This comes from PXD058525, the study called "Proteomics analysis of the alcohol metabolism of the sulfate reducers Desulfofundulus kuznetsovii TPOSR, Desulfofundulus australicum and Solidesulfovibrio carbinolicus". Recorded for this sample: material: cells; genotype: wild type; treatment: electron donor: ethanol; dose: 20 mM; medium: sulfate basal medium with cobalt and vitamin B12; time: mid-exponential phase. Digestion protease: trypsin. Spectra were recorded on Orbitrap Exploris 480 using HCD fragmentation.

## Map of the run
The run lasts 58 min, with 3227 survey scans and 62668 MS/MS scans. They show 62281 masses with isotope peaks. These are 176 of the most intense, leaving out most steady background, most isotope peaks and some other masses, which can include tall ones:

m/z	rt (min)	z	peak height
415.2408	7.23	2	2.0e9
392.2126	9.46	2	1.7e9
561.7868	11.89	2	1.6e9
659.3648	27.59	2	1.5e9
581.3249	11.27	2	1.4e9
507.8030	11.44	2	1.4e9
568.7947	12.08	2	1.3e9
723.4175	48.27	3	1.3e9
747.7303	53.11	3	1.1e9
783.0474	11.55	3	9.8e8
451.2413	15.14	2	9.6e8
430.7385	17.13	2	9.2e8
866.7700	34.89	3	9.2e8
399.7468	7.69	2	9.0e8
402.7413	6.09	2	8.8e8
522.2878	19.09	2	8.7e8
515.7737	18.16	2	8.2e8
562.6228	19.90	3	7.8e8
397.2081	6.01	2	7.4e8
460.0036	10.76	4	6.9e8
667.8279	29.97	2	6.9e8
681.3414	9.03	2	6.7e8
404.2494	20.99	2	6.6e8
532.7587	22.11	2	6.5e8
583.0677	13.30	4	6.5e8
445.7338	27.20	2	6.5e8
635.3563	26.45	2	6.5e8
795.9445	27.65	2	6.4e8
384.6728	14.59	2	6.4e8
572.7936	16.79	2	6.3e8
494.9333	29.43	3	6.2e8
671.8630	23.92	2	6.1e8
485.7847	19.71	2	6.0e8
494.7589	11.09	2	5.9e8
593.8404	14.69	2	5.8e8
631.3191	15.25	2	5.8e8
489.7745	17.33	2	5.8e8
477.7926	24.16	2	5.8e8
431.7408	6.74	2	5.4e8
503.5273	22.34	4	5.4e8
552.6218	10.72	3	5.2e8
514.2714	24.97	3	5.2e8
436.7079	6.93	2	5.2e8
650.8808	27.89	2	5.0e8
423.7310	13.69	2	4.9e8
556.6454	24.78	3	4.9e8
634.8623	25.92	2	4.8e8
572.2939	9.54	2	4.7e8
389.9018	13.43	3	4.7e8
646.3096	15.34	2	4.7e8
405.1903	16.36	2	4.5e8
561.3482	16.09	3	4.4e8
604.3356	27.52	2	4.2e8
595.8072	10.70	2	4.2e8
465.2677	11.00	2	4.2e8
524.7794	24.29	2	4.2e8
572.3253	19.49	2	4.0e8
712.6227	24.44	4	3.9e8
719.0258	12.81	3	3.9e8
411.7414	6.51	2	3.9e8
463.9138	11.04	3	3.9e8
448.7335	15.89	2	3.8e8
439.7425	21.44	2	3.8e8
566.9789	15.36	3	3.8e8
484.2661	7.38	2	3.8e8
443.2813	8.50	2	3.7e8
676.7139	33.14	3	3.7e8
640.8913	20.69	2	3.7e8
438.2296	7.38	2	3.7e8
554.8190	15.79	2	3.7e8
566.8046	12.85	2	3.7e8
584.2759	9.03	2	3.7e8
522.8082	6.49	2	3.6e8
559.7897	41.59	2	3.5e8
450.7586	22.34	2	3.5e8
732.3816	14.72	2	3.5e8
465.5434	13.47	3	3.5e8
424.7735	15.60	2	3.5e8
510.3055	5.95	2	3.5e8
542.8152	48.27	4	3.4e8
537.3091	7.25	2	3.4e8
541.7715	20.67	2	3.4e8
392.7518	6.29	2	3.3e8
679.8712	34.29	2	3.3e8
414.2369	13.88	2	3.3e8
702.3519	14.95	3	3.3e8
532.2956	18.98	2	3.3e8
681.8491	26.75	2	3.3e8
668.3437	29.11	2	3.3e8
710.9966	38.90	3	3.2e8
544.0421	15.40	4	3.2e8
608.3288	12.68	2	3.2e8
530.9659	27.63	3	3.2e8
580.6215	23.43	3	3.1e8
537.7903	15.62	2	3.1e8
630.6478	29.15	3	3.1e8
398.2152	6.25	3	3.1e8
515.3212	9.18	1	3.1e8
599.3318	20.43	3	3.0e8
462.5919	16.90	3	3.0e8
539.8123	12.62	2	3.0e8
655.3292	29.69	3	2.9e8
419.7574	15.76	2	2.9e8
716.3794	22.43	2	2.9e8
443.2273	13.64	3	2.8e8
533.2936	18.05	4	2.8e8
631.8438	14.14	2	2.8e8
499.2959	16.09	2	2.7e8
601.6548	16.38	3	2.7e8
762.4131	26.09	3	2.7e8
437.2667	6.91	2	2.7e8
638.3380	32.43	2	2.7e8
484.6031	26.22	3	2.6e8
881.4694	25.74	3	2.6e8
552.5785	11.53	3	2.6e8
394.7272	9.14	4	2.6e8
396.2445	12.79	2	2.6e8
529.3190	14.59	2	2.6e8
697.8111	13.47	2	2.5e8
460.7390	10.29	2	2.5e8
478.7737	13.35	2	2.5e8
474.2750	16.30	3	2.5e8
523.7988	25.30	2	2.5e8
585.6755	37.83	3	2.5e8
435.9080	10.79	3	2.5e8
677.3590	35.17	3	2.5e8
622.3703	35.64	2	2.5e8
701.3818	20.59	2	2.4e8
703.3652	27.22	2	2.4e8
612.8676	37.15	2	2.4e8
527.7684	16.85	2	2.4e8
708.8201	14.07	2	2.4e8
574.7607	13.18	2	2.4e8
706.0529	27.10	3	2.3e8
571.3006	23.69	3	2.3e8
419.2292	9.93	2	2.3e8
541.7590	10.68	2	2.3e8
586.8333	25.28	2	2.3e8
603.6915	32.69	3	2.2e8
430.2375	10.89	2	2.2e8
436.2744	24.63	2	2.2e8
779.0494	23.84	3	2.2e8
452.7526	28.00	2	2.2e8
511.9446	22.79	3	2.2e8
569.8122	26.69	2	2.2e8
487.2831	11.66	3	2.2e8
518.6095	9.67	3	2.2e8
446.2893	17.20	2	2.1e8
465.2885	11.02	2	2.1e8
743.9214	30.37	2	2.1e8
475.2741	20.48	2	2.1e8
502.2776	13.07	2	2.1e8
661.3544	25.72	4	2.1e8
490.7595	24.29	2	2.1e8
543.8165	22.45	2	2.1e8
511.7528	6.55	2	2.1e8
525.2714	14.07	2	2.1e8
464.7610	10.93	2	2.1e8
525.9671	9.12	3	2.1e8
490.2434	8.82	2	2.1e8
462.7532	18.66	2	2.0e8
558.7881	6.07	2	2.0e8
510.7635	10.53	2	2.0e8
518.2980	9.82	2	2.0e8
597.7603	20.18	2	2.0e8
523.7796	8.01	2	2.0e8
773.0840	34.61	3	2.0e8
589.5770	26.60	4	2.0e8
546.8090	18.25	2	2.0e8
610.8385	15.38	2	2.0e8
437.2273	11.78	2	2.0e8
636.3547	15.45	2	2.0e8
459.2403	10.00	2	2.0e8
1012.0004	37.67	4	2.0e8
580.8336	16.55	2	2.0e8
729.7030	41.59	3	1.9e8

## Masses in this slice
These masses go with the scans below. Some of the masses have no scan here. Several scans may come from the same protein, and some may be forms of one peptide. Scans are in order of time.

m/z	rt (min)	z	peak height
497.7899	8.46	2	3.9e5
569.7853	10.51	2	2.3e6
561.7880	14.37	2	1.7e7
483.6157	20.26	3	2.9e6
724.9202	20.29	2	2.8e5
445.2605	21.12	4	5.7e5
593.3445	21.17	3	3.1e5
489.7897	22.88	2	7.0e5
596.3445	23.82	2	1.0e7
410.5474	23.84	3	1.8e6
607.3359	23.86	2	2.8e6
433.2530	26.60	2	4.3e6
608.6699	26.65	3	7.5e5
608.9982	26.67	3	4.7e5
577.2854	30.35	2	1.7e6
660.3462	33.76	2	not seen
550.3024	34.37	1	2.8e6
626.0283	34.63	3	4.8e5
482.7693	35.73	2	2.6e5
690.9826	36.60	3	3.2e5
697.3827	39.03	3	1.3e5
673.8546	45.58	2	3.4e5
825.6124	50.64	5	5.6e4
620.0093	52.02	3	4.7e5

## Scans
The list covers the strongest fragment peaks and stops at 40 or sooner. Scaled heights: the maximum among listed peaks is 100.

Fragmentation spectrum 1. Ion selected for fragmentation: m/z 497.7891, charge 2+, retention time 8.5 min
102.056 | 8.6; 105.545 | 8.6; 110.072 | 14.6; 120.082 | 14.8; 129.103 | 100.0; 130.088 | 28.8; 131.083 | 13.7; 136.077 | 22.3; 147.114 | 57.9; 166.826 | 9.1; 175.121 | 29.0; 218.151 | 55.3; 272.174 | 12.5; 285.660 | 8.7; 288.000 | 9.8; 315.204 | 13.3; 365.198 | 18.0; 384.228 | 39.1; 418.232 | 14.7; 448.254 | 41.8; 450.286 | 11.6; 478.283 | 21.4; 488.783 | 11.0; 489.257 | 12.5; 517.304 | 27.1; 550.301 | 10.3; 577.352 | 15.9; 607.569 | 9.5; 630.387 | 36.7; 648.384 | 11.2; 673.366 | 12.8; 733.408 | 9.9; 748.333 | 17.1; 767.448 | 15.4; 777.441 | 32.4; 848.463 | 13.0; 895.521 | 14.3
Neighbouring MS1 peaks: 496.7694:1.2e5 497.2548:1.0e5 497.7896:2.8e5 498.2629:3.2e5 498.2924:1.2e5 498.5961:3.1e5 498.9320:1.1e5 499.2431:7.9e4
Marked peaks:
y1 +K	147.114
y2 +A	218.151
y4 +AE	418.232
y5 +V	517.304
y6 +L	630.387
y7 +H	767.448
y7++	384.228
y9 +GA	895.521
y9++	448.254
b4	365.198
b5 +L	478.283
b6 +V	577.352
b7 +A	648.384
b8 +E	777.441
b9 +A	848.463
y1-NH3	130.088
a2	129.103
a5	450.286
parent-H2O++	488.783
immonium E	102.056
immonium H	110.072
First choice: VGAHLVAEAK
Conf.: 99%
From: Phosphatase (C3Y92_16890, A0A4P6HTN7, Solidesulfovibrio carbinolicus)

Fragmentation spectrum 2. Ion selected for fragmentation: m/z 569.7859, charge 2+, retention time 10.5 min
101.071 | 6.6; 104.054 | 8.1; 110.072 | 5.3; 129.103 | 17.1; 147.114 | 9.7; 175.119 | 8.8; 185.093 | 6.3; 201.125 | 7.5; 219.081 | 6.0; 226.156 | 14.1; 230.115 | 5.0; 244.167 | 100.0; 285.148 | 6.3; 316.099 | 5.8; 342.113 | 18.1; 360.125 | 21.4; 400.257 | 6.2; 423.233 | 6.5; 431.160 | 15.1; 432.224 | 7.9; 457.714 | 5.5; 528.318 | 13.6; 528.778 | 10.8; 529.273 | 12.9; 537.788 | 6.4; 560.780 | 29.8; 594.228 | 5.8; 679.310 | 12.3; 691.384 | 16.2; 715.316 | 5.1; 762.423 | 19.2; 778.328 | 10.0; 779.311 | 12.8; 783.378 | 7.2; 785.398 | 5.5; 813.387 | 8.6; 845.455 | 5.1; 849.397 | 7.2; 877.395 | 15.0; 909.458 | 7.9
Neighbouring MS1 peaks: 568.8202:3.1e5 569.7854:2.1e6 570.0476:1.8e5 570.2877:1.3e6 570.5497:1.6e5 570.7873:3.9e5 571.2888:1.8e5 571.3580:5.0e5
Marked peaks:
y1 +K	147.114
y2 +P	244.167
y4 +GV	400.257
y5 +Q	528.318
y6 +Y	691.384
y7 +A	762.423
y8 +M(ox)	909.458
b2 +QT	230.115
y1-H2O	129.103
y2-H2O	226.156
y8-CH4SO	845.455
b3-NH3	360.125
b4-NH3	431.160
b5-NH3	594.228
b7-H2O	778.328
b7-NH3	779.311
b8-H2O	877.395
a1	101.071
parent-CH4SO++	537.788
parent-H2O++	560.780
int(M(ox)A)	219.081
immonium M	104.054
First choice: QTM(ox)AYQGVPK
Conf.: 99%
From: 4Fe-4S ferredoxin (C3Y92_19010, A0A4P6HQ19, Solidesulfovibrio carbinolicus)

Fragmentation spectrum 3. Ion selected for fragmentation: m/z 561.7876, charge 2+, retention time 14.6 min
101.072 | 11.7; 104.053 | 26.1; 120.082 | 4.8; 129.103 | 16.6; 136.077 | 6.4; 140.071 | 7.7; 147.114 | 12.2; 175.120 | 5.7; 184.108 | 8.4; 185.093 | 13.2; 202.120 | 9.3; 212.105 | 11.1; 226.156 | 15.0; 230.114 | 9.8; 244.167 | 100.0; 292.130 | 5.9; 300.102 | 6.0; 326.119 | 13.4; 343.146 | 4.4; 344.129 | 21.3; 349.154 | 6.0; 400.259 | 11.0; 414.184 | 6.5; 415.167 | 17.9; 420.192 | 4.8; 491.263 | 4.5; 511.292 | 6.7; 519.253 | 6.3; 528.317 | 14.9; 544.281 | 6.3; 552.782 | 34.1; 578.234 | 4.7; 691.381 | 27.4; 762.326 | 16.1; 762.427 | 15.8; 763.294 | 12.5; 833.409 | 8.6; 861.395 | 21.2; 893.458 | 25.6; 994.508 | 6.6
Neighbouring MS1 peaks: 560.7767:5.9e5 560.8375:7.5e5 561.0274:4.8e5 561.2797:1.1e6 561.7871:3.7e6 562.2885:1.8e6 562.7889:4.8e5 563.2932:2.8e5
Relative to scan 2, this peptide measures about 16.00 Da lighter. The peaks in common include that scan's b2, y1, y2, y4, y5 and y6. Moved by the same mass: that scan's y8 to 893.458.
Marked peaks:
y1 +K	147.114
y2 +P	244.167
y4 +GV	400.259
y5 +Q	528.317
y6 +Y	691.381
y8 +MA	893.458
y9 +T	994.508
b2 +QT	230.114
y1-H2O	129.103
y2-H2O	226.156
y5-NH3	511.292
b2-H2O	212.105
b3-H2O	343.146
b3-NH3	344.129
b4-H2O	414.184
b4-NH3	415.167
b5-NH3	578.234
b7-H2O	762.326
b8-H2O	861.395
a1	101.072
a2	202.120
parent-H2O++	552.782
int(YQ)	292.130
int(YQG)	349.154
int(AYQG)	420.192
immonium M	104.053
immonium Y	136.077
First choice: QTMAYQGVPK
Conf.: 99%
From: 4Fe-4S ferredoxin (C3Y92_19010, A0A4P6HQ19, Solidesulfovibrio carbinolicus)

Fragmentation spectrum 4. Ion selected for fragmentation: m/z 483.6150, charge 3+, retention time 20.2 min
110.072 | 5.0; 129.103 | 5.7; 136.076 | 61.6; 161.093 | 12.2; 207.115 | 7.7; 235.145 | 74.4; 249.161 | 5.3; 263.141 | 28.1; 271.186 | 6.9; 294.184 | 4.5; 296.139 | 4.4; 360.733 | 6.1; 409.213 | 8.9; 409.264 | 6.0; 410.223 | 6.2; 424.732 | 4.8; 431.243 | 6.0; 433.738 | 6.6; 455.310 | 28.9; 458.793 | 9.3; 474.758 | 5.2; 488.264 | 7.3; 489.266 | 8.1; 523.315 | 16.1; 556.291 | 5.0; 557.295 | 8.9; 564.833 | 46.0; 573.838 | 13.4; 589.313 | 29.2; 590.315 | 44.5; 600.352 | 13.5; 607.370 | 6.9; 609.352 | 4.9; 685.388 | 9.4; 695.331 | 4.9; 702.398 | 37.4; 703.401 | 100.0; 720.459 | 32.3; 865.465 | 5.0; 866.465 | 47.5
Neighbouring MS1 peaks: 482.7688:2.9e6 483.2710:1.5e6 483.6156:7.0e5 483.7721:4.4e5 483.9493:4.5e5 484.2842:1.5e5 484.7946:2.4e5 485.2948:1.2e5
Marked peaks:
y2 +AA	161.093
b5	607.370
b6 +L	720.459
b6++	360.733
b7++ +P	409.264
b8++ +V	458.793
b9++ +E	523.315
b10++ +T	573.838
b11++ +A	609.352
b10-H2O++	564.833
b11-H2O++	600.352
immonium H	110.072
First choice: TRIHVLPVETAAAA
Conf.: 99%
From: Large ribosomal subunit protein bL27 (rpmA, A0A4P6HGY1, Solidesulfovibrio carbinolicus)

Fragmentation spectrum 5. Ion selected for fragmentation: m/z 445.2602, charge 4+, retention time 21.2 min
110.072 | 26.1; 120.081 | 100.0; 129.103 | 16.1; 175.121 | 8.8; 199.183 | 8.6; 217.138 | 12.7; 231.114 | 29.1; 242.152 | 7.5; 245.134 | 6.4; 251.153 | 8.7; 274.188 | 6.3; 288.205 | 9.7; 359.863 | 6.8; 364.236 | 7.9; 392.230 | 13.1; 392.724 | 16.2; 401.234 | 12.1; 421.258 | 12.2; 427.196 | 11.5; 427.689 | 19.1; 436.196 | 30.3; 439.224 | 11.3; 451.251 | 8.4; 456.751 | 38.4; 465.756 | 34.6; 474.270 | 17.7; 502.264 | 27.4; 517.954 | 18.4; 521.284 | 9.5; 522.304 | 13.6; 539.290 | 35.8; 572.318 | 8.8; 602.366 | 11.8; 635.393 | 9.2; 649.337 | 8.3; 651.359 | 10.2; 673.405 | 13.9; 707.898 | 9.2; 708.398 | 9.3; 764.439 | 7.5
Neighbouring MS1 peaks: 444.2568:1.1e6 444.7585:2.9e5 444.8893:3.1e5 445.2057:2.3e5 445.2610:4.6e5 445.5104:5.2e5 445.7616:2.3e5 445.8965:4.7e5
Marked peaks:
y1 +R	175.121
y2 +V	274.188
y3 +F	421.258
y4 +T	522.304
y6 +EL	764.439
y7++ +H	451.251
y11++	651.359
y12++ +L	707.898
y13+++ +H	517.954
b3 +LLH	364.236
b6 +LSA	635.393
b10++	572.318
a2	199.183
immonium H	110.072
immonium F	120.081
y12++ iso1	708.398
First choice: LLHLSANKHELTFVR
Conf.: 99%
From: Ribosomal RNA methyltransferase FtsJ domain-containing protein (C3Y92_15450, A0A4P6HSZ4, Solidesulfovibrio carbinolicus)

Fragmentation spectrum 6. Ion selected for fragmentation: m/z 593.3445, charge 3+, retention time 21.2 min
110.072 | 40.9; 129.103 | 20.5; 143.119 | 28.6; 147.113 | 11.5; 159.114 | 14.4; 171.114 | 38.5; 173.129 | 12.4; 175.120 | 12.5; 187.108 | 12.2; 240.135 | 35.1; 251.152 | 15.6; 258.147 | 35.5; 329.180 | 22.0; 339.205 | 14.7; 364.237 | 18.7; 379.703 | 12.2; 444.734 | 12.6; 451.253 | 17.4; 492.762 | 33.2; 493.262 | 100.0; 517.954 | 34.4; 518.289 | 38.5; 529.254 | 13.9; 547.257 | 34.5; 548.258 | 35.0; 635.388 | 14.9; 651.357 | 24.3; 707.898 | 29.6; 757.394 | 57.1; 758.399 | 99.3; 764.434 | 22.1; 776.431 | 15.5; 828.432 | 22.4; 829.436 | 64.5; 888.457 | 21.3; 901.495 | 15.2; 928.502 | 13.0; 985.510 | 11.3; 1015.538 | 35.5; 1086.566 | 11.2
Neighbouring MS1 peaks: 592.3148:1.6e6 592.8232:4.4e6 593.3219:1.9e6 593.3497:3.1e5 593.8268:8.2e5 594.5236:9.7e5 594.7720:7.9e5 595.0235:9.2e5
Same neutral mass as scan 5, in a different charge state and at about the same time. Shared peaks include scan 5's b3, b6, y1, y6, y7++, y11++, y12++ and y13+++.
Marked peaks:
y1 +R	175.120
y6	764.434
y7 +H	901.495
y7++	451.253
y11++	651.357
y12++ +L	707.898
y13++ +H	776.431
y13+++	517.954
b3 +LLH	364.237
b6 +LSA	635.388
immonium H	110.072
y13+++ iso1	518.289
First choice: LLHLSANKHELTFVR
Conf.: 99%
From: Ribosomal RNA methyltransferase FtsJ domain-containing protein (C3Y92_15450, A0A4P6HSZ4, Solidesulfovibrio carbinolicus)
Another precursor seems to contribute: VASVAPLPDGMK, 2+, precursor 592.82. Ions: y1 147.113, b2 171.114, b3 258.147, y5 547.257, y7 757.394, y8 828.432

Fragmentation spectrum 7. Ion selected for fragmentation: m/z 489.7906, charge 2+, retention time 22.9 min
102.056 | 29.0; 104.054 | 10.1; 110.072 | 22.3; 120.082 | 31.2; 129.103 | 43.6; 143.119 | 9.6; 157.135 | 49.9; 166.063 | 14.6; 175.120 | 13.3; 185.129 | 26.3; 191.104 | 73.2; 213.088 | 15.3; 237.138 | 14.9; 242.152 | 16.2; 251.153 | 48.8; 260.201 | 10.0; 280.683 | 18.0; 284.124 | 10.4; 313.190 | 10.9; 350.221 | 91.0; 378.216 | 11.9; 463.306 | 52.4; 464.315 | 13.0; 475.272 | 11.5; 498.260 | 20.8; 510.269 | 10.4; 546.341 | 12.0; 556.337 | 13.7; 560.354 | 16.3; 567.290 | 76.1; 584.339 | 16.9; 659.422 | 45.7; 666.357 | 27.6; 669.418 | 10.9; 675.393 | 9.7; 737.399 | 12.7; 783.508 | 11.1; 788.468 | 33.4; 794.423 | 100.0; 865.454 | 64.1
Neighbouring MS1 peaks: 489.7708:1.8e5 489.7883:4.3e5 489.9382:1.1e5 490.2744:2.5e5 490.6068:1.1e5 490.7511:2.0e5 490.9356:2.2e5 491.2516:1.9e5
Marked peaks:
y2 +TA	191.104
b2 +IH	251.153
b3 +V	350.221
b4 +L	463.306
b5 +P	560.354
b5++	280.683
b6 +V	659.422
b7 +E	788.468
y5-H2O	498.260
immonium E	102.056
immonium H	110.072
First choice: IHVLPVETA
Conf.: 99%
From: Large ribosomal subunit protein bL27 (rpmA, A0A4P6HGY1, Solidesulfovibrio carbinolicus)

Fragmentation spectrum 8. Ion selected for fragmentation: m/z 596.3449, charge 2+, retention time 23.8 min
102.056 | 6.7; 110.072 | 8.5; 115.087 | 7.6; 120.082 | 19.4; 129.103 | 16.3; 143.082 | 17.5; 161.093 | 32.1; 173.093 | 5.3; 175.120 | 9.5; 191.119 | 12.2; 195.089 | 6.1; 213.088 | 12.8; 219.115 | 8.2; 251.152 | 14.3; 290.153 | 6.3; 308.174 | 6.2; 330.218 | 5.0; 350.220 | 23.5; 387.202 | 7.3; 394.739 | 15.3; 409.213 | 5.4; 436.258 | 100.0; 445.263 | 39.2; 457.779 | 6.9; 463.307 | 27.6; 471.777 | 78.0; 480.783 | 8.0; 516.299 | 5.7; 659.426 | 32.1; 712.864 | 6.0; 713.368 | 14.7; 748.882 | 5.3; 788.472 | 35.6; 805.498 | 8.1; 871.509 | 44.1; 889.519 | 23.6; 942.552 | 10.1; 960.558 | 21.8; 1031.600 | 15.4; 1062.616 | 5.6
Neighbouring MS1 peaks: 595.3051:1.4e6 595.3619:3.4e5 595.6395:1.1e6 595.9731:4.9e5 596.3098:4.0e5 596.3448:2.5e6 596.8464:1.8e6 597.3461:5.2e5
Compared with scan 7, the neutral mass is about 213.11 Da heavier. Shared peaks include that scan's b2, b3, b4, b6 and b7.
Marked peaks:
y2 +AA	161.093
b2 +IH	251.152
b3 +V	350.220
b4 +L	463.307
b6 +PV	659.426
b6++	330.218
b7 +E	788.472
b7++	394.739
b8 +T	889.519
b8++	445.263
b9 +A	960.558
b9++	480.783
b10 +A	1031.600
b10++	516.299
y2-H2O	143.082
b8-H2O	871.509
b8-H2O++	436.258
b9-H2O	942.552
b9-H2O++	471.777
int(TA)	173.093
immonium E	102.056
immonium H	110.072
First choice: IHVLPVETAAAA
Conf.: 99%
From: Large ribosomal subunit protein bL27 (rpmA, A0A4P6HGY1, Solidesulfovibrio carbinolicus)

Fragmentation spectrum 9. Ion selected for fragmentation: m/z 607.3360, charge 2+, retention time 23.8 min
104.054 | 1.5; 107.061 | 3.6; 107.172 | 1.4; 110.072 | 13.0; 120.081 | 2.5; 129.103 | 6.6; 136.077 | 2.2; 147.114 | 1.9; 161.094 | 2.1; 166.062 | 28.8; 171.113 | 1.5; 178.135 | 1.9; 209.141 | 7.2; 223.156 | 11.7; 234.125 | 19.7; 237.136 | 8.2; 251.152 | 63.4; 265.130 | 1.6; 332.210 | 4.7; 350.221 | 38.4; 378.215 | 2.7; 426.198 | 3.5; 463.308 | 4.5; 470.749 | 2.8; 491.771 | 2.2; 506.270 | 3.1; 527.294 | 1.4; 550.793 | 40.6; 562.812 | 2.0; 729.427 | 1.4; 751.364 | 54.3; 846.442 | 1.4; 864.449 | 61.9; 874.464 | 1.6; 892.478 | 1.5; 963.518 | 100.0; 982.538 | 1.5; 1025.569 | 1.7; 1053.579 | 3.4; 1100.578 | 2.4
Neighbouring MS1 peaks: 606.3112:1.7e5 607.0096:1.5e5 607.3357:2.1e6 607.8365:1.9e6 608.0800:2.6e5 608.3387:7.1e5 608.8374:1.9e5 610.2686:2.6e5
Compared with scan 8, this peptide measures about 21.98 Da heavier. Shared peaks include scan 8's b2, b3, b4 and y2. Shifted by that mass, divided by the ion's charge: that scan's b9 to 982.538, b9++ to 491.771, b10 to 1053.579, b10++ to 527.294.
Marked peaks:
y2 +AA	161.094
y8	751.364
y9 +L	864.449
y10 +V	963.518
y11 +H	1100.578
y11++	550.793
b2 +IH	251.152
b3 +V	350.221
b4 +L	463.308
b9	982.538
b9++	491.771
b10 +A	1053.579
b10++	527.294
b11++ +A	562.812
y9-H2O	846.442
b3-H2O	332.210
a2	223.156
int(HV-CO)	209.141
int(HV)	237.136
immonium H	110.072
First choice: IHVLPVETAAAA and a sodium ion in place of a proton (+21.982 Da), position not fixed by the fragments
Conf.: 90%
From: Large ribosomal subunit protein bL27 (rpmA, A0A4P6HGY1, Solidesulfovibrio carbinolicus)

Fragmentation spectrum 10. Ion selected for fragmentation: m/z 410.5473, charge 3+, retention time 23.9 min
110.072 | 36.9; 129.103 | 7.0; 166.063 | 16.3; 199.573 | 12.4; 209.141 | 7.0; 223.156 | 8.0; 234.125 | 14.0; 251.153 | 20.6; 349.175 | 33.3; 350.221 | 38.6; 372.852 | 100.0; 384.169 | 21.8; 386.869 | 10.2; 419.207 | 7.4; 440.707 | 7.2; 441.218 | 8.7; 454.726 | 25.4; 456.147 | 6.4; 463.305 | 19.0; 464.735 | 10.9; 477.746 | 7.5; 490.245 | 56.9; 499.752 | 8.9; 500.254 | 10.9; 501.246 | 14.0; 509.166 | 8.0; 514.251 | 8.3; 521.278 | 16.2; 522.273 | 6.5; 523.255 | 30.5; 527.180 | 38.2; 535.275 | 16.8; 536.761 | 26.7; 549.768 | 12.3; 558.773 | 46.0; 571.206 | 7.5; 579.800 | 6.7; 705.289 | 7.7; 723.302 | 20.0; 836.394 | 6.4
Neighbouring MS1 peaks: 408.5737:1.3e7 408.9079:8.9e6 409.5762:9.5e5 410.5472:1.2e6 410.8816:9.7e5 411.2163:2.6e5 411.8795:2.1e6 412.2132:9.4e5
Compared with scan 8, the neutral mass is about 37.94 Da heavier. Recurring here: that scan's b2, b3 and b4. Moved by the same mass, divided by the ion's charge: scan 8's b9++ to 499.752, b10++ to 535.275.
Marked peaks:
y6	571.206
y11++	558.773
y11+++	372.852
b2 +IH	251.153
b3 +V	350.221
b4 +L	463.305
b9++	499.752
b10++ +A	535.275
y11-H2O++	549.768
a2	223.156
immonium H	110.072
b9++ iso1	500.254
First choice: IHVLPVETAAAA + a calcium ion in place of two protons (+37.947 Da) (site open)
Conf.: 90%
From: Large ribosomal subunit protein bL27 (rpmA, A0A4P6HGY1, Solidesulfovibrio carbinolicus)

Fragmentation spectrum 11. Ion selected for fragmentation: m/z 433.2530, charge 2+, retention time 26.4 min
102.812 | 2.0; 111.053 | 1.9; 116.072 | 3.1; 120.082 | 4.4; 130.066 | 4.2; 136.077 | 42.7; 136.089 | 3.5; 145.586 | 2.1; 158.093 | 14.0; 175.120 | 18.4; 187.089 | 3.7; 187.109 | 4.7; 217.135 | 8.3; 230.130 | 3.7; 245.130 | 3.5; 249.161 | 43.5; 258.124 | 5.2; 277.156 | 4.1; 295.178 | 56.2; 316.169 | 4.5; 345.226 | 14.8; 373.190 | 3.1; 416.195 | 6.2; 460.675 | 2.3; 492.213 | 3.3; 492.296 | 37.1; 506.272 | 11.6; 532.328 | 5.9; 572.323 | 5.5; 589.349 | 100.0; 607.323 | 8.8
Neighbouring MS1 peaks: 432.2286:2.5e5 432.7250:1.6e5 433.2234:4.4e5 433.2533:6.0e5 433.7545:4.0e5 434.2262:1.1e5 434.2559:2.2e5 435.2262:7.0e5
Marked peaks:
y1 +R	175.120
y3 +AV	345.226
y4 +F	492.296
y5 +P	589.349
y5++	295.178
b2 +LY	277.156
y1-NH3	158.093
y5-NH3	572.323
a2	249.161
int(PF-CO)	217.135
int(PF)	245.130
int(PFA)	316.169
immonium F	120.082
immonium Y	136.077
First choice: LYPFAVR
Conf.: 95%
From: 4Fe-4S ferredoxin (C3Y92_19010, A0A4P6HQ19, Solidesulfovibrio carbinolicus)

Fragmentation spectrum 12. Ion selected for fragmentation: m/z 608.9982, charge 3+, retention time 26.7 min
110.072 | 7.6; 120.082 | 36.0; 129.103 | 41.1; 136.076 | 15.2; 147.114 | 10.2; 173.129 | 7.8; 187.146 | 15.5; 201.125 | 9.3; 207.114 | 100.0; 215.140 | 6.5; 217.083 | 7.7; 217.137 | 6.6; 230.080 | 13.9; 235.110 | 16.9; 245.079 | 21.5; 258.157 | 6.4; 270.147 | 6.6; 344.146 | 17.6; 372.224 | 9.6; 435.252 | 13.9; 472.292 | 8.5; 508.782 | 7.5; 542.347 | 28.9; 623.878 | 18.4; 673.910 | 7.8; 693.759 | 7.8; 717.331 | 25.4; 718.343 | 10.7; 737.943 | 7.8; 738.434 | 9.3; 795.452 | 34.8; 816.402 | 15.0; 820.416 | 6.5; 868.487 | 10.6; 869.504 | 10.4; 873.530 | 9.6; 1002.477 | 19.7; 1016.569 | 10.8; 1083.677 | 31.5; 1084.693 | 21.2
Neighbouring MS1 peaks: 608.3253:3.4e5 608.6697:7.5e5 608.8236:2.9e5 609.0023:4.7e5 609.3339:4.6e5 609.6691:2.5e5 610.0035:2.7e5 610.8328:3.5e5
Marked peaks:
y1 +K	147.114
y9	1083.677
y9++	542.347
y10++ +Y	623.878
y12++ +EV	737.943
y13++ +D	795.452
b2 +SF	235.110
y1-H2O	129.103
y6-NH3++	372.224
a2	207.114
int(DE-CO)	217.083
int(DE)	245.079
int(DEV)	344.146
immonium F	120.082
immonium Y	136.076
First choice: SFDEVYPLLKEKVEK with an M+1 precursor
Conf.: 70%
From: Uncharacterized protein (C3Y92_15805, A0A4P6HNH2, Solidesulfovibrio carbinolicus), if the peptide is right

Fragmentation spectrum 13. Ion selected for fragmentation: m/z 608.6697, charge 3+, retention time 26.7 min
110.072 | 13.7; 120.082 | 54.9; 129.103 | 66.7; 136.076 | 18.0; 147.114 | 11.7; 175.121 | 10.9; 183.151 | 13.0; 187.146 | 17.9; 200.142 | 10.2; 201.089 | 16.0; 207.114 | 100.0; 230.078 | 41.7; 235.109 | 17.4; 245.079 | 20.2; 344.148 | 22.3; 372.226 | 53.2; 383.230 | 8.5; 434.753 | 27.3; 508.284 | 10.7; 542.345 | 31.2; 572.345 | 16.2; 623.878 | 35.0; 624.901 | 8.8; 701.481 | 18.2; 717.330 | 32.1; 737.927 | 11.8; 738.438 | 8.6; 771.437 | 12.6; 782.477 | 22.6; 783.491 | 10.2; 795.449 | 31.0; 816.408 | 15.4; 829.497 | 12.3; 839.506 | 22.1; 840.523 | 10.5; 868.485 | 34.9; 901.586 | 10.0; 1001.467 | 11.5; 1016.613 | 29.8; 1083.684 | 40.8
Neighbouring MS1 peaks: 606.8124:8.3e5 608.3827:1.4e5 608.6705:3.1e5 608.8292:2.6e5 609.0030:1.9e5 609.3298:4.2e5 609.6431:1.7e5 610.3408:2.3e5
Marked peaks:
y1 +K	147.114
y9	1083.684
y9++	542.345
y10++ +Y	623.878
y12++ +EV	737.927
y13++ +D	795.449
b2 +SF	235.109
y1-H2O	129.103
a2	207.114
int(DEV)	344.148
immonium F	120.082
immonium Y	136.076
First choice: SFDEVYPLLKEKVEK
Conf.: 85%
From: Uncharacterized protein (C3Y92_15805, A0A4P6HNH2, Solidesulfovibrio carbinolicus)
Another precursor seems to contribute: DNFGPITVPAGK, 2+, precursor 608.33. Ions: b2 230.078, y4 372.226, y6 572.345, y8 782.477, y9 839.506

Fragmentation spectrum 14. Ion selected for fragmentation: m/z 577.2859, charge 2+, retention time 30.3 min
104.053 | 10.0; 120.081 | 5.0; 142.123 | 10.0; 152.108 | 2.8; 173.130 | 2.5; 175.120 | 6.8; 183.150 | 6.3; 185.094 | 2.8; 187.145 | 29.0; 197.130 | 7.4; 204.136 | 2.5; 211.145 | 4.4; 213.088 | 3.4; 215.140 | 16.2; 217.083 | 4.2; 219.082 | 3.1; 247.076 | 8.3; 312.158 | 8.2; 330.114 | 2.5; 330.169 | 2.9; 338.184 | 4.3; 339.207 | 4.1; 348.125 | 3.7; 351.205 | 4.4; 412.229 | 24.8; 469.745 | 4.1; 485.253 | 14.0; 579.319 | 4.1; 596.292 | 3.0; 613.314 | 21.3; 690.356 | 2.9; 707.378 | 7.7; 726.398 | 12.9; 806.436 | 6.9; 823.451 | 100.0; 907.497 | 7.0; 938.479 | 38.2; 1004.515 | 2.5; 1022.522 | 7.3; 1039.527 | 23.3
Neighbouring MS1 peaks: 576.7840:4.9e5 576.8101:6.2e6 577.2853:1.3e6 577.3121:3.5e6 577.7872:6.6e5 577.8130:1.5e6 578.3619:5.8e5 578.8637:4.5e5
Marked peaks:
y2 +GK	204.136
y3 +F	351.205
y5 +DL	579.319
y6 +Q	707.378
y8 +TV	907.497
y9 +D	1022.522
b2 +MD	247.076
b3 +T	348.125
y6-NH3	690.356
y9-H2O	1004.515
b3-H2O	330.114
a2	219.082
immonium M	104.053
immonium F	120.081
First choice: MDTVQDLFGK
Conf.: 99%
From: XRE family transcriptional regulator (C3Y92_15735, A0A4P6I3W7, Solidesulfovibrio carbinolicus)
Another precursor seems to contribute: ITDPLQFYR, 2+, precursor 576.81. Ions: y1 175.120, b2 215.140, b3 330.169, y2 338.184, y3 485.253, y4 613.314, y5 726.398, y6 823.451, y7 938.479, y8 1039.527

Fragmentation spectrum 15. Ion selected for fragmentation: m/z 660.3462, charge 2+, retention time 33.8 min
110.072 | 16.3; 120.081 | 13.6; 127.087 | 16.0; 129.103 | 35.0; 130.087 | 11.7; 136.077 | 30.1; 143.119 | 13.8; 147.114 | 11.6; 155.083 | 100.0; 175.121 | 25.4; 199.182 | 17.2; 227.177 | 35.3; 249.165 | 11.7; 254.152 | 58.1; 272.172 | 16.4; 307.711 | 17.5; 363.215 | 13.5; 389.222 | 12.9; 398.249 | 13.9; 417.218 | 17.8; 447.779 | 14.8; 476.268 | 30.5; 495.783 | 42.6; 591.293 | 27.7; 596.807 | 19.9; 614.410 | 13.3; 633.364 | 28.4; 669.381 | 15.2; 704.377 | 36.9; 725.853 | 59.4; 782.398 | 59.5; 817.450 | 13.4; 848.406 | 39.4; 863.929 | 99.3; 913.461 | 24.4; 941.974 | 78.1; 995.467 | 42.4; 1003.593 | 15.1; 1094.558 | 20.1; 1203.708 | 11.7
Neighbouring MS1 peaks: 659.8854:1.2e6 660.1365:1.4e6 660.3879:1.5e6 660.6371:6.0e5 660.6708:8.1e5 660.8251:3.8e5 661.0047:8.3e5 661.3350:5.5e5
Marked peaks: none made
First choice: not identified

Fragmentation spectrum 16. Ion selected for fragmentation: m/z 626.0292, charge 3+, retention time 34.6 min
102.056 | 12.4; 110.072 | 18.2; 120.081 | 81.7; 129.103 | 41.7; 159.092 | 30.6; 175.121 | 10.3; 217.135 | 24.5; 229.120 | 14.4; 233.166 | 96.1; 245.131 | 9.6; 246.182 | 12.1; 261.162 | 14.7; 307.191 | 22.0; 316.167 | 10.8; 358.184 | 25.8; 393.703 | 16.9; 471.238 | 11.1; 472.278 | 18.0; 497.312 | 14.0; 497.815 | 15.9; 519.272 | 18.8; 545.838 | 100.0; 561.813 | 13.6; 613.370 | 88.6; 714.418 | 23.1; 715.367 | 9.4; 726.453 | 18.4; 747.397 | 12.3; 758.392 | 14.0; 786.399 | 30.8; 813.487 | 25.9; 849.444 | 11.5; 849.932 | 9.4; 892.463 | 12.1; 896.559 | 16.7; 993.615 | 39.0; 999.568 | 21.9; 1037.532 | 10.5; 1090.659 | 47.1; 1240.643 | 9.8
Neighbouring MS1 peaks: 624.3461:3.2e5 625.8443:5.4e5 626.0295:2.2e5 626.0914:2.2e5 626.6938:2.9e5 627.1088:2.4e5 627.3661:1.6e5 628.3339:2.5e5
Marked peaks:
y1 +R	175.121
y5	613.370
y5++	307.191
y6 +L	726.453
y8 +GL	896.559
y9 +P	993.615
y9++	497.312
y10 +P	1090.659
y10++	545.838
b2 +PF	245.131
b3 +A	316.167
b6 +VYH	715.367
b6++	358.184
b7 +A	786.399
b7++	393.703
b10 +PPG	1037.532
b10++	519.272
a2	217.135
int(AVYH)	471.238
immonium E	102.056
immonium H	110.072
immonium F	120.081
y9++ iso1	497.815
First choice: PFAVYHAPPGLLPELVR
Conf.: 90%
From: Ribosomal RNA methyltransferase FtsJ domain-containing protein (C3Y92_15450, A0A4P6HSZ4, Solidesulfovibrio carbinolicus)

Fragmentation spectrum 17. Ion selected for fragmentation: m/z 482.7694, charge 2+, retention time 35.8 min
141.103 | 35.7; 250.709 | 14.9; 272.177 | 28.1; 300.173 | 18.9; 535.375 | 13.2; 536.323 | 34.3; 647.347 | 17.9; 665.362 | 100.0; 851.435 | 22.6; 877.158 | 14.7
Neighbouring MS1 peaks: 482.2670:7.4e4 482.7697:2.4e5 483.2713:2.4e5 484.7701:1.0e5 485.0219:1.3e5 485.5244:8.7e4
Marked peaks:
y4	536.323
y5 +E	665.362
y6 +W	851.435
b2 +LW	300.173
y5-H2O	647.347
a2	272.177
First choice: LWELFTR
Conf.: 99%
From: Ribosomal RNA methyltransferase FtsJ domain-containing protein (C3Y92_15450, A0A4P6HSZ4, Solidesulfovibrio carbinolicus)

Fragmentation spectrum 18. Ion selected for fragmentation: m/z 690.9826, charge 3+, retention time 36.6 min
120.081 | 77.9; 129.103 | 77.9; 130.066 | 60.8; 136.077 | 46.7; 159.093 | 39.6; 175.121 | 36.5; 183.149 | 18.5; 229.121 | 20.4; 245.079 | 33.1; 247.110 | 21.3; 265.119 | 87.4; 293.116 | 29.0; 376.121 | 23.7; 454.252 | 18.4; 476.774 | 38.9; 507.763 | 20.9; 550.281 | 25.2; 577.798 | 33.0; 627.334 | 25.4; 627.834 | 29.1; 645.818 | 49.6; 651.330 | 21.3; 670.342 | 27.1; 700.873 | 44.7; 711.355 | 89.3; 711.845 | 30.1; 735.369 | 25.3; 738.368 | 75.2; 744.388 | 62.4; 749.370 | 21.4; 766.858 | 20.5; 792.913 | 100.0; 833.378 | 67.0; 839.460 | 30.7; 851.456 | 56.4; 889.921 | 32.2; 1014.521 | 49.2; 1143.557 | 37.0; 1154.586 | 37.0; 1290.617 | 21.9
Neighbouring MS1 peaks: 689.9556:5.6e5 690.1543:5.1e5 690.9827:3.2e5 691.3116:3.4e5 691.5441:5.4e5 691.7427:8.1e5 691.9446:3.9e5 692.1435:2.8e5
Marked peaks:
y1 +R	175.121
y4 +HHT	550.281
y5 +T	651.330
y6 +S	738.368
y7 +L	851.456
y8 +Y	1014.521
y8++	507.763
y9 +E	1143.557
y10 +F	1290.617
y10++	645.818
y13++ +DEM	833.378
y14++ +L	889.921
b2 +EY	293.116
y12-H2O++	766.858
a2	265.119
int(LD)	229.121
int(DE)	245.079
int(DEM)	376.121
immonium F	120.081
immonium Y	136.077
First choice: EYLDEMFEYLSTHHTR
Conf.: 99%
From: Uncharacterized protein (C3Y92_15805, A0A4P6HNH2, Solidesulfovibrio carbinolicus)

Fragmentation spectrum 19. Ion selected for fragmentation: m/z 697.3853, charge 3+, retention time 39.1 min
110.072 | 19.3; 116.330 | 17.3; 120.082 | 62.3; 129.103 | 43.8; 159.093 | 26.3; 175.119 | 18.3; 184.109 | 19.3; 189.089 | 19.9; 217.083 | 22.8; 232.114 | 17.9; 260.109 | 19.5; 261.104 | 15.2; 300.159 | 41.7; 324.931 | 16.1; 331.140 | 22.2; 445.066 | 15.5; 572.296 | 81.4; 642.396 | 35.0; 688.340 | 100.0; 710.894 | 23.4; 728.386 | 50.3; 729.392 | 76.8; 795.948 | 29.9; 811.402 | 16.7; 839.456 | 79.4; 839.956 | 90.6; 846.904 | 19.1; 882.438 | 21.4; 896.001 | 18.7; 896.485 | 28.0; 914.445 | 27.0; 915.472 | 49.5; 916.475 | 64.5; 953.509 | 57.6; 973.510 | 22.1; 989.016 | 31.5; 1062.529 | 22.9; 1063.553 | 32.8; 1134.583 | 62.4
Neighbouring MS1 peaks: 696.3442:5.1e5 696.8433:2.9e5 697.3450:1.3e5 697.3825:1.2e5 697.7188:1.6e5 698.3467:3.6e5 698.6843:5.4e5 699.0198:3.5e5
Marked peaks:
y1 +R	175.119
y12++	710.894
y14++ +GL	795.948
y15++ +S	839.456
y16++ +L	896.001
y17++ +D	953.509
y18++ +A	989.016
b3 +LAD	300.159
y15++ iso1	839.956
First choice: LADLSGLSLQYIGEIERGR
Conf.: 90%
From: XRE family transcriptional regulator (C3Y92_15735, A0A4P6I3W7, Solidesulfovibrio carbinolicus)

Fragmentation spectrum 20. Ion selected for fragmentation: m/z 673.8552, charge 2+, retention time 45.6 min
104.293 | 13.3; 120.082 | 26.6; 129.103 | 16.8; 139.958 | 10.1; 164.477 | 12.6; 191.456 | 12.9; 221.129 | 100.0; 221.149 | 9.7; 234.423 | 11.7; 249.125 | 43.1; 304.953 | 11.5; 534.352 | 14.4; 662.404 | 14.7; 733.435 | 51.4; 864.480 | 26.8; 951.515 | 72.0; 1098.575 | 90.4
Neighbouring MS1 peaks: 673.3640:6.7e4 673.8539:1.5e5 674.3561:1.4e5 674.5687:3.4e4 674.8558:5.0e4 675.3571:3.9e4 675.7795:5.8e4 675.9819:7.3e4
Marked peaks:
y5	662.404
y6 +A	733.435
y7 +M	864.480
y8 +S	951.515
y9 +F	1098.575
b2 +TF	249.125
a2	221.129
immonium F	120.082
First choice: TFFSMAQVIFR
Conf.: 99%
From: XRE family transcriptional regulator (C3Y92_15735, A0A4P6I3W7, Solidesulfovibrio carbinolicus)

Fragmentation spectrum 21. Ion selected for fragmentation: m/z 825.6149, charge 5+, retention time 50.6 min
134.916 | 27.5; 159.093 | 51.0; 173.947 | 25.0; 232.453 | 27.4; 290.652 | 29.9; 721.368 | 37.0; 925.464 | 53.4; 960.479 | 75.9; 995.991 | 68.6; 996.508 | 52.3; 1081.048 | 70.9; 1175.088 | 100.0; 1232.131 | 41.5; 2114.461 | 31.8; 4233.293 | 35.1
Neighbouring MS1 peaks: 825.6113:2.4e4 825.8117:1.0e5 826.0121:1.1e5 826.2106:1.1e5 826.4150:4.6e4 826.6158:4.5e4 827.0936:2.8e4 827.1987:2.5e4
Marked peaks: none made
First choice: none found

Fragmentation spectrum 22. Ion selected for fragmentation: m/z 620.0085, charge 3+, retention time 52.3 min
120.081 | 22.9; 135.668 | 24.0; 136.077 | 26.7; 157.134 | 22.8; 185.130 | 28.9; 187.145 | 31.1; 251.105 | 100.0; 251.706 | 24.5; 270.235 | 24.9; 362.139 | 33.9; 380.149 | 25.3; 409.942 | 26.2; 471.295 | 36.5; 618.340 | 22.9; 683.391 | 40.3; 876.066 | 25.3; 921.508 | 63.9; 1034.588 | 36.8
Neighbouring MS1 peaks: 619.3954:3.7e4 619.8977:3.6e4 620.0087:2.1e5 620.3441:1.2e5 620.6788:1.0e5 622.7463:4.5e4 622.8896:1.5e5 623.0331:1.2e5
Marked peaks:
y8	921.508
y9 +I	1034.588
y12++ +FAL	683.391
b3 +DYT	380.149
b3-H2O	362.139
a2	251.105
int(AL-CO)	157.134
int(AL)	185.130
immonium F	120.081
immonium Y	136.077
First choice: DYTLFALIDGVVKFEK
Conf.: 90%
From: Large ribosomal subunit protein bL27 (rpmA, A0A4P6HGY1, Solidesulfovibrio carbinolicus)

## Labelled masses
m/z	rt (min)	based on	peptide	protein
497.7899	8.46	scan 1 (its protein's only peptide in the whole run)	VGAHLVAEAK	Phosphatase (A0A4P6HTN7) (rests on one peptide)
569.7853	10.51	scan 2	QTM(ox)AYQGVPK	4Fe-4S ferredoxin (A0A4P6HQ19)
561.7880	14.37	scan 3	QTMAYQGVPK	4Fe-4S ferredoxin (A0A4P6HQ19)
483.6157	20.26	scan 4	TRIHVLPVETAAAA	rpmA
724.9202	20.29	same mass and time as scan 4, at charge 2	TRIHVLPVETAAAA	rpmA
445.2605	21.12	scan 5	LLHLSANKHELTFVR	Ribosomal RNA methyltransferase FtsJ domain-containing protein (A0A4P6HSZ4)
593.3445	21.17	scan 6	LLHLSANKHELTFVR	Ribosomal RNA methyltransferase FtsJ domain-containing protein (A0A4P6HSZ4)
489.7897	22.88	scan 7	IHVLPVETA	rpmA
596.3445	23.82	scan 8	IHVLPVETAAAA	rpmA
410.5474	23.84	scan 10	IHVLPVETAAAA with a calcium ion in place of two protons (+37.947 Da) (unlocalised)	rpmA
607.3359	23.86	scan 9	IHVLPVETAAAA and a sodium ion in place of a proton (+21.982 Da), position not fixed by the fragments	rpmA
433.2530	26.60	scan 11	LYPFAVR	4Fe-4S ferredoxin (A0A4P6HQ19)
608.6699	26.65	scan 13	SFDEVYPLLKEKVEK	Uncharacterized protein (A0A4P6HNH2)
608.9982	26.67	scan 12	SFDEVYPLLKEKVEK with an M+1 precursor (uncertain)	Uncharacterized protein (A0A4P6HNH2), if the peptide is right
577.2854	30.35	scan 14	MDTVQDLFGK	XRE family transcriptional regulator (A0A4P6I3W7)
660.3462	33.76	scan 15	unlabelled	-
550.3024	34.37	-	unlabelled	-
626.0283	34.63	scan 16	PFAVYHAPPGLLPELVR	Ribosomal RNA methyltransferase FtsJ domain-containing protein (A0A4P6HSZ4)
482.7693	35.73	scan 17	LWELFTR	Ribosomal RNA methyltransferase FtsJ domain-containing protein (A0A4P6HSZ4)
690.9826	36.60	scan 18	EYLDEMFEYLSTHHTR	Uncharacterized protein (A0A4P6HNH2)
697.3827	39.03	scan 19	LADLSGLSLQYIGEIERGR	XRE family transcriptional regulator (A0A4P6I3W7)
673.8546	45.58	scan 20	TFFSMAQVIFR	XRE family transcriptional regulator (A0A4P6I3W7)
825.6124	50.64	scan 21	unlabelled	-
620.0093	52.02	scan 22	DYTLFALIDGVVKFEK	rpmA

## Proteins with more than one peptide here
- Scans 2, 3 and 11: 2 peptides of 4Fe-4S ferredoxin (C3Y92_19010, A0A4P6HQ19, Solidesulfovibrio carbinolicus). These scans cover residues 20-26 and 103-112 of its 120 residues.
- Scans 4, 7, 8, 9, 10 and 22: 4 peptides of Large ribosomal subunit protein bL27 (rpmA, A0A4P6HGY1, Solidesulfovibrio carbinolicus). These scans cover residues 56-71 and 80-93 of its 93 residues.
- Scans 5, 6, 16 and 17: 3 peptides of Ribosomal RNA methyltransferase FtsJ domain-containing protein (C3Y92_15450, A0A4P6HSZ4, Solidesulfovibrio carbinolicus). These scans cover residues 2-18, 153-159 and 283-297 of its 304 residues.
- Scans 13 and 18: 2 peptides of Uncharacterized protein (C3Y92_15805, A0A4P6HNH2, Solidesulfovibrio carbinolicus). These scans cover residues 60-75 and 262-276 of its 315 residues. Scan 12 may belong here too.
- Scans 14, 19 and 20: 3 peptides of XRE family transcriptional regulator (C3Y92_15735, A0A4P6I3W7, Solidesulfovibrio carbinolicus). These scans cover residues 1-10, 26-44 and 97-107 of its 107 residues.